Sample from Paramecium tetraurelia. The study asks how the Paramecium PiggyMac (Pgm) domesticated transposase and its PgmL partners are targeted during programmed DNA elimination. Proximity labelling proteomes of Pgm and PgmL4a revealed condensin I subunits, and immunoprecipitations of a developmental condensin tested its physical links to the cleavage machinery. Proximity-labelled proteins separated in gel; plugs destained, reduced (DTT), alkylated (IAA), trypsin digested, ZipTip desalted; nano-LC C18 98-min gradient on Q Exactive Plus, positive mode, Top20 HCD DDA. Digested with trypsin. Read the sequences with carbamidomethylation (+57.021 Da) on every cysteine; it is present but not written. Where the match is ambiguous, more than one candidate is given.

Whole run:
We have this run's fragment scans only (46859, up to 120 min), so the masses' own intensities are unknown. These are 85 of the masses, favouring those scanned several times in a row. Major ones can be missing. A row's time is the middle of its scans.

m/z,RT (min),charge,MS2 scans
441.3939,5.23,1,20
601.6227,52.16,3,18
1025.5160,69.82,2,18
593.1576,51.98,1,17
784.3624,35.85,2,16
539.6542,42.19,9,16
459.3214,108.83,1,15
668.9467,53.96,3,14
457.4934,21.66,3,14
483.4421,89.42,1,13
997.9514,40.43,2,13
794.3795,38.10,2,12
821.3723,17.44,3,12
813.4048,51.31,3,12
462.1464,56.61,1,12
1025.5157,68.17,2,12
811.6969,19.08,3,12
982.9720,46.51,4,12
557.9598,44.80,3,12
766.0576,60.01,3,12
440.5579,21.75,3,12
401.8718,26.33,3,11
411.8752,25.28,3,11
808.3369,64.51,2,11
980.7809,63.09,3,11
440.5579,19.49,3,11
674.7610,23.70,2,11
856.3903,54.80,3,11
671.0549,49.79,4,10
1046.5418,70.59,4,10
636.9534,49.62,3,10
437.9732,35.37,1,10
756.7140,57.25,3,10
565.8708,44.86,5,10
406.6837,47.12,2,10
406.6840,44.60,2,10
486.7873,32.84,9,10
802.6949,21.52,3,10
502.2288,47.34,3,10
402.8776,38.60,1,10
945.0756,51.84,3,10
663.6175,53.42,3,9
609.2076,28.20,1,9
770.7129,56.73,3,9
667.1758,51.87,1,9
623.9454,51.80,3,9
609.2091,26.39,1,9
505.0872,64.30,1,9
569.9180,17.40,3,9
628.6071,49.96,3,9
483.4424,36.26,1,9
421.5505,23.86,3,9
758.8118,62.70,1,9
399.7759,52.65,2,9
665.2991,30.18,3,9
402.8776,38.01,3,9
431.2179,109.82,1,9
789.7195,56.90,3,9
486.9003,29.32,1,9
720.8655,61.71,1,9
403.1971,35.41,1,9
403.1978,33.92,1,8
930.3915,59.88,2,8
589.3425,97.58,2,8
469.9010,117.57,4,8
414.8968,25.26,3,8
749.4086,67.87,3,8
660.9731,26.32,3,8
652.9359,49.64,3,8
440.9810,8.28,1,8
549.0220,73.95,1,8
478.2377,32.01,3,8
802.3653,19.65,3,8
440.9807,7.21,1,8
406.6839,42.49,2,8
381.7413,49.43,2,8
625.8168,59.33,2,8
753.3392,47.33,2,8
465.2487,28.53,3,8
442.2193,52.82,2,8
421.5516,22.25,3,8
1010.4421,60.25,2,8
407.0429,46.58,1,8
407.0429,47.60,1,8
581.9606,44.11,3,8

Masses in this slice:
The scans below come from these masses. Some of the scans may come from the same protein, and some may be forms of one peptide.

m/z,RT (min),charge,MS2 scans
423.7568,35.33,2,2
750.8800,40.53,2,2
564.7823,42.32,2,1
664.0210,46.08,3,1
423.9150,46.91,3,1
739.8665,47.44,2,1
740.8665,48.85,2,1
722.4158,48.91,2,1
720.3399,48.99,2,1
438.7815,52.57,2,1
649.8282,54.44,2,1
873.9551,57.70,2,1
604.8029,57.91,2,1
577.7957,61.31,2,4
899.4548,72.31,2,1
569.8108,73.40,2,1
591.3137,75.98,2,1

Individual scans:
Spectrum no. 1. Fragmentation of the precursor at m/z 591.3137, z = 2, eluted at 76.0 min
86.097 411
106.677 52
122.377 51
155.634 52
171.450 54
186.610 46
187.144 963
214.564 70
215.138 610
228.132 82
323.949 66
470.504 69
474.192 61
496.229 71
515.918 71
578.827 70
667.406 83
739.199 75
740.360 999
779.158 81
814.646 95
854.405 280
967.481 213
Assignments: 740.360 y6; 854.405 y7; 967.481 y8; 215.138 b2; 187.144 a2; 228.132 internal LN; 86.097 L/I immonium
Top hit: TLLNPFDFSK (strong)
From: Poly [ADP-ribose] polymerase (GSPATT00033484001, A0BYL4)

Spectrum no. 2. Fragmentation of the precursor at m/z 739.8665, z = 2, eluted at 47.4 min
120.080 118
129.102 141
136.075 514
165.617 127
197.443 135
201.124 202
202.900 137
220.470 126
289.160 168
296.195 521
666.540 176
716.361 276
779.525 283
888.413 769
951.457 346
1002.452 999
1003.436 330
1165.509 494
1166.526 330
Assignments: 289.160 y2; 716.361 y6; 888.413 y8; 1002.452 y9; 1165.509 y10; 201.124 b2; 296.195 b3-H2O; 136.075 Y immonium
Top hit: LSLYNGDLNAENR (very strong)
From: Uncharacterized protein (GSPATT00004234001, A0BC73)

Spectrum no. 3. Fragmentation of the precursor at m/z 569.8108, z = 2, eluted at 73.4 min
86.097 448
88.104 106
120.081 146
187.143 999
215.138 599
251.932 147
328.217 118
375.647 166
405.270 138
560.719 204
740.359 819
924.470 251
Assignments: 740.359 y6; 924.470 y8; 215.138 b2; 328.217 b3; 187.143 a2; 86.097 L/I immonium; 120.081 F immonium
Top hit: TLLAPFDFSK (strong)
From: a variant or close relative of Poly [ADP-ribose] polymerase (GSPATT00033484001, A0BYL4)

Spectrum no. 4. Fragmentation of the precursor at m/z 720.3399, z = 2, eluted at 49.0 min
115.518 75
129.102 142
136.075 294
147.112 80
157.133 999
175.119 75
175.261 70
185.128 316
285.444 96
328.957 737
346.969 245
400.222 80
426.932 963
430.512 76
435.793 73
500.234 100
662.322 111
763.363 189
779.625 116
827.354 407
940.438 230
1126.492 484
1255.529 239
Assignments: 147.112 y1; 827.354 y6; 940.438 y7; 1126.492 y9; 1255.529 y10; 185.128 b2; 500.234 b5; 129.102 y1-H2O; 157.133 a2
Top hit: AIEDAIM(+15.99)EEQFK (strong)
From: Poly [ADP-ribose] polymerase (GSPATT00033484001, A0BYL4)

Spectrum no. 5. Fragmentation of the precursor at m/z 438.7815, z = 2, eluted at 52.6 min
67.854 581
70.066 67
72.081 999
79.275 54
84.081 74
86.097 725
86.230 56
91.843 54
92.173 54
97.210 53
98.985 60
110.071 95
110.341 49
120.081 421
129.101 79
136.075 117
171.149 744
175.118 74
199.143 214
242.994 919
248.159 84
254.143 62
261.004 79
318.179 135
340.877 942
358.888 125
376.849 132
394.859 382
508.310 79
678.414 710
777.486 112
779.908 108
Assignments: 248.159 y2; 508.310 y4; 678.414 y6; 777.486 y7; 199.143 b2; 129.101 y1-H2O; 171.149 a2; 318.179 internal GIF; 72.081 V immonium; 84.081 K-NH3 immonium; 86.097 L/I immonium; 120.081 F immonium
Top hit: VVGIFLTK (very strong)
From: Poly [ADP-ribose] polymerase (GSPATT00033484001, A0BYL4)

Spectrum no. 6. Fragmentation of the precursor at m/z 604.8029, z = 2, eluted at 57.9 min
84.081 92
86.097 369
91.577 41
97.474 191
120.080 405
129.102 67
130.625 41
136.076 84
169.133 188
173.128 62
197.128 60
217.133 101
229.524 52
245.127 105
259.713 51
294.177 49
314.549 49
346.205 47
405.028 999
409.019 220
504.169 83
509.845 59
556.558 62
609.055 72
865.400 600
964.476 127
Assignments: 294.177 y2; 865.400 y7; 964.476 y8; 245.127 b2; 129.102 y1-H2O; 217.133 a2; 84.081 K-NH3 immonium; 120.080 F immonium; 136.076 Y immonium
Top hit: FPVGTYSYFK (moderate)
From: Poly [ADP-ribose] polymerase (GSPATT00033484001, A0BYL4), if the peptide is right

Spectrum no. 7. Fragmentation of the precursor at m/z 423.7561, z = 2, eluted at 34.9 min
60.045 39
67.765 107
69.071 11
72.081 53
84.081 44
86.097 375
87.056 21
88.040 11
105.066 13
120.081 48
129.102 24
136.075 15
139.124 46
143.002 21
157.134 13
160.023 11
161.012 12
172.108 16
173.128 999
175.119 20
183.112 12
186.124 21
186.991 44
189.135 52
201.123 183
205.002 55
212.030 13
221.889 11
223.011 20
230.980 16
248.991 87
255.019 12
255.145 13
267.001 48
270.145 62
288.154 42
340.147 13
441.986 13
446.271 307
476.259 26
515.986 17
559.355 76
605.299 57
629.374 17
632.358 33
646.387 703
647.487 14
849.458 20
Assignments: 446.271 y4; 559.355 y5; 646.387 y6; 201.123 b2; 288.154 b3; 129.102 y1-H2O; 183.112 b2-H2O; 270.145 b3-H2O; 60.045 a1; 173.128 a2; 186.124 internal GK; 84.081 K-NH3 immonium; 86.097 L/I immonium; 87.056 N immonium
Top hit: SLSLNGKK (strong)
From: Uncharacterized protein (GSPATT00015916001, A0DDE0)

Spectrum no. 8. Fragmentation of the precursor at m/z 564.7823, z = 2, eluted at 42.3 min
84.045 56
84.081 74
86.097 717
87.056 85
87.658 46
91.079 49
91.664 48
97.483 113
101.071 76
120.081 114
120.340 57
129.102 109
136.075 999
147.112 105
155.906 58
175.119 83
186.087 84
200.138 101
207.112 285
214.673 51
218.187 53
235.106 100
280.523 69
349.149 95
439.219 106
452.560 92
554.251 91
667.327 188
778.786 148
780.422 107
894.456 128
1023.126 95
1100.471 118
Assignments: 147.112 y1; 439.219 y3; 554.251 y4; 667.327 y5; 780.422 y6; 894.456 y7; 235.106 b2; 349.149 b3; 129.102 y1-H2O; 207.112 a2; 186.087 internal AN; 84.045 E-H2O immonium; 84.081 K-NH3 immonium; 86.097 L/I immonium; 87.056 N immonium; 136.075 Y immonium
Top hit: YANIIDYEK (very strong)
From: a variant or close relative of Poly [ADP-ribose] polymerase (GSPATT00033484001, A0BYL4)

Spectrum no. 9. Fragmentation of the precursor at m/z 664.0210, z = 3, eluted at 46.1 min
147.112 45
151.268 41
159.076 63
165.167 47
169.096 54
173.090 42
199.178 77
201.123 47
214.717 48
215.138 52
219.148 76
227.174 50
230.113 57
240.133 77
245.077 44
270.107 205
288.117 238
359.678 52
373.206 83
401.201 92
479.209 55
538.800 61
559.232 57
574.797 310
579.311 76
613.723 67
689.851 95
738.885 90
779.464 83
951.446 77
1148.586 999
Assignments: 147.112 y1; 579.311 y5; 1148.586 y10; 574.797 y10 2+; 738.885 y14 2+; 173.090 b2; 288.117 b3; 401.201 b4; 270.107 b3-H2O; 373.206 a4; 159.076 internal SA; 169.096 internal AP; 199.178 internal LL-CO; 227.174 internal LL; 230.113 internal SAA; 240.133 internal AAP
Top hit: ATDLLVSAAPSQEKPSFTK (strong)
From: Uncharacterized protein (GSPATT00004234001, A0BC73)

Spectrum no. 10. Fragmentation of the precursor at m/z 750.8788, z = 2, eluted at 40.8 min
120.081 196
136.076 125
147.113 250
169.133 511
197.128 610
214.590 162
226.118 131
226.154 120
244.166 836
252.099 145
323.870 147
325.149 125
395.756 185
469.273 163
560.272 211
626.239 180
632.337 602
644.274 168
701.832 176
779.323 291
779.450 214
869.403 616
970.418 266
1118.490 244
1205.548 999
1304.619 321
Assignments: 147.113 y1; 244.166 y2; 469.273 y4; 632.337 y5; 1205.548 y10; 1304.619 y11; 197.128 b2; 869.403 b8; 226.154 y2-H2O; 169.133 a2; 226.118 internal PQ; 136.076 Y immonium
Top hit: VPVGQCIDYPQPK (very strong)
From: Poly [ADP-ribose] polymerase (GSPATT00033484001, A0BYL4)

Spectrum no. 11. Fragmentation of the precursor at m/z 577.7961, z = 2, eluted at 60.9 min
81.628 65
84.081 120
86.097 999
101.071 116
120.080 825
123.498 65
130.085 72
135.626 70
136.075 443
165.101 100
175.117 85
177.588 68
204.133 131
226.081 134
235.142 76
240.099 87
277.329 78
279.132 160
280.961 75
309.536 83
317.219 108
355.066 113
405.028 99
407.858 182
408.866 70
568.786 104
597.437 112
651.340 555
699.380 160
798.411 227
Assignments: 204.133 y2; 317.219 y3; 651.340 y6; 798.411 y7; 130.085 y1-NH3; 226.081 b2-H2O; 101.071 a1; 568.786 parent-H2O 2+; 84.081 K-NH3 immonium; 86.097 L/I immonium; 120.080 F immonium; 136.075 Y immonium
Top hit: QDIFGYNIGK (strong)
From: Uncharacterized protein (GSPATT00004234001, A0BC73)

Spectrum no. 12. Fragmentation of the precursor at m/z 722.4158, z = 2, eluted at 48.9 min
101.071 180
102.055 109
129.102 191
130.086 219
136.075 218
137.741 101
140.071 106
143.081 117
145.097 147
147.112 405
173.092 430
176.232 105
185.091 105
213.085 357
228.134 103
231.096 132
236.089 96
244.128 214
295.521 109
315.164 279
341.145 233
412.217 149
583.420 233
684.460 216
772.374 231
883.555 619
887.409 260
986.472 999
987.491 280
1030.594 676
Assignments: 147.112 y1; 583.420 y5; 684.460 y6; 883.555 y8; 1030.594 y9; 173.092 b2; 244.128 b3; 315.164 b4; 129.102 y1-H2O; 130.086 y1-NH3; 145.097 a2; 143.081 internal AA; 101.071 Q immonium
Top hit: TAAAVM(+15.99)AQTPILIK (very strong)
From: FAD/NAD(P)-binding domain-containing protein (GSPATT00030239001, A0BM38)

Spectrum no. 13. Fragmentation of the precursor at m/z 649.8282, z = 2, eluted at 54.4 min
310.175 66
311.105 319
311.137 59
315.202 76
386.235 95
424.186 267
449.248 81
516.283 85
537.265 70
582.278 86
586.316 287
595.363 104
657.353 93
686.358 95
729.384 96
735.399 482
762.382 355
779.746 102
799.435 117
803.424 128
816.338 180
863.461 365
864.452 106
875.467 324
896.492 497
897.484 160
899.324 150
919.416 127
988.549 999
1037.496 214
Assignments: 762.382 y7; 875.467 y8; 988.549 y9; 311.105 b2; 424.186 b3; 537.265 b4
Top hit: YM(+15.99)LLCEVAVGK (strong)
From: Poly [ADP-ribose] polymerase (GSPATT00033484001, A0BYL4)

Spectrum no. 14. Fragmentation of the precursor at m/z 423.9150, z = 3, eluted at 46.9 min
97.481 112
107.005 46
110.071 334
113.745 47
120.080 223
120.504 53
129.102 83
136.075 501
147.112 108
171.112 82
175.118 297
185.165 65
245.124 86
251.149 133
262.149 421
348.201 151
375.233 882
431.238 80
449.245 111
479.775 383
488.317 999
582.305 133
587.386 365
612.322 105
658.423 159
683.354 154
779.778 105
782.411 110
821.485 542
Assignments: 175.118 y1; 262.149 y2; 375.233 y3; 488.317 y4; 587.386 y5; 658.423 y6; 821.485 y7; 479.775 y8 2+; 449.245 b4; 683.354 b6; 782.411 b7; 245.124 y2-NH3; 431.238 b4-H2O; 171.112 a2; 251.149 internal LH; 348.201 internal PLH; 582.305 internal PLHYA; 110.071 H immonium; 136.075 Y immonium
Top hit: TPLHYAVLLSR (very strong)
From: Poly [ADP-ribose] polymerase (GSPATT00033484001, A0BYL4)

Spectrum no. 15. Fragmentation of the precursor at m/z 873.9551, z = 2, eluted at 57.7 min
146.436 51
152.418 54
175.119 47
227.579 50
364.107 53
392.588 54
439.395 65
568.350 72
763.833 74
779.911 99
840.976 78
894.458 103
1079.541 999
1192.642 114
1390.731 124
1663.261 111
Assignments: 175.119 y1; 894.458 y7; 1079.541 y9; 1192.642 y10; 1390.731 y12
Top hit: LENPTIGQVDLQTYR (strong)
From: Uncharacterized protein (GSPATT00004234001, A0BC73)

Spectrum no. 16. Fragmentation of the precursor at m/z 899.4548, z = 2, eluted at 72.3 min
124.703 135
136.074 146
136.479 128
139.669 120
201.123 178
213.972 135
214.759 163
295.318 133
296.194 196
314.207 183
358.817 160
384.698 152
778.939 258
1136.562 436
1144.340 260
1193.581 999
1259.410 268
Assignments: 1136.562 y10; 1193.581 y11; 201.123 b2; 314.207 b3; 296.194 b3-H2O; 136.074 Y immonium
Top hit: LSLYQGPTDLSYLGDR (strong)
From: Uncharacterized protein (GSPATT00004234001, A0BC73)

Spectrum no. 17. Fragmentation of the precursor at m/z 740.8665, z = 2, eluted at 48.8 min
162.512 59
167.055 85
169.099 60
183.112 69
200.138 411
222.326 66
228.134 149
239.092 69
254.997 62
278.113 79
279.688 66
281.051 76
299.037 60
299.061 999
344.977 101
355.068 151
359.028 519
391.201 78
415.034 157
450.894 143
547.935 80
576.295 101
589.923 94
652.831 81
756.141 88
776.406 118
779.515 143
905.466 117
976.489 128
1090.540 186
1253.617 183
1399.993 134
Assignments: 576.295 y5; 776.406 y7; 905.466 y8; 976.489 y9; 1090.540 y10; 1253.617 y11; 228.134 b2; 391.201 b3; 200.138 a2
Top hit: NLYNAESISNLDK (very strong)
From: a variant or close relative of Poly [ADP-ribose] polymerase (GSPATT00033484001, A0BYL4)

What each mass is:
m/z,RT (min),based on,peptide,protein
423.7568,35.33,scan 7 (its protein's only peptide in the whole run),SLSLNGKK,Uncharacterized protein (A0DDE0) (rests on one peptide)
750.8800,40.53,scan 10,VPVGQCIDYPQPK,Poly [ADP-ribose] polymerase (A0BYL4)
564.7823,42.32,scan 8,YANIIDYEK,a variant or close relative of Poly [ADP-ribose] polymerase (A0BYL4)
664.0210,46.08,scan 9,ATDLLVSAAPSQEKPSFTK,Uncharacterized protein (A0BC73)
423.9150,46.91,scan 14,TPLHYAVLLSR,Poly [ADP-ribose] polymerase (A0BYL4)
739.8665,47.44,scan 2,LSLYNGDLNAENR,Uncharacterized protein (A0BC73)
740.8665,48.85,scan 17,NLYNAESISNLDK,a variant or close relative of Poly [ADP-ribose] polymerase (A0BYL4)
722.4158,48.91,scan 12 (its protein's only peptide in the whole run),TAAAVM(+15.99)AQTPILIK,FAD/NAD(P)-binding domain-containing protein (A0BM38) (rests on one peptide)
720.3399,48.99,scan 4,AIEDAIM(+15.99)EEQFK,Poly [ADP-ribose] polymerase (A0BYL4)
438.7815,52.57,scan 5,VVGIFLTK,Poly [ADP-ribose] polymerase (A0BYL4)
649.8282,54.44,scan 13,YM(+15.99)LLCEVAVGK,Poly [ADP-ribose] polymerase (A0BYL4)
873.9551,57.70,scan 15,LENPTIGQVDLQTYR,Uncharacterized protein (A0BC73)
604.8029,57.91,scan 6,FPVGTYSYFK (uncertain),"Poly [ADP-ribose] polymerase (A0BYL4), if the peptide is right"
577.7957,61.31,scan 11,QDIFGYNIGK,Uncharacterized protein (A0BC73)
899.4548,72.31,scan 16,LSLYQGPTDLSYLGDR,Uncharacterized protein (A0BC73)
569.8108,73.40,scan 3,TLLAPFDFSK,a variant or close relative of Poly [ADP-ribose] polymerase (A0BYL4)
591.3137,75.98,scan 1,TLLNPFDFSK,Poly [ADP-ribose] polymerase (A0BYL4)

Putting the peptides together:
- Scans 1, 3, 4, 5, 8, 10, 13, 14 and 17: 9 peptides of Poly [ADP-ribose] polymerase (GSPATT00033484001, A0BYL4) or of its close relatives. Scan 6 may belong here too.
- Scans 2, 9, 11, 15 and 16: 5 peptides of Uncharacterized protein (GSPATT00004234001, A0BC73). These scans cover residues 67-81, 711-729, 972-987, 1531-1540 and 1821-1833 of its 2142 residues.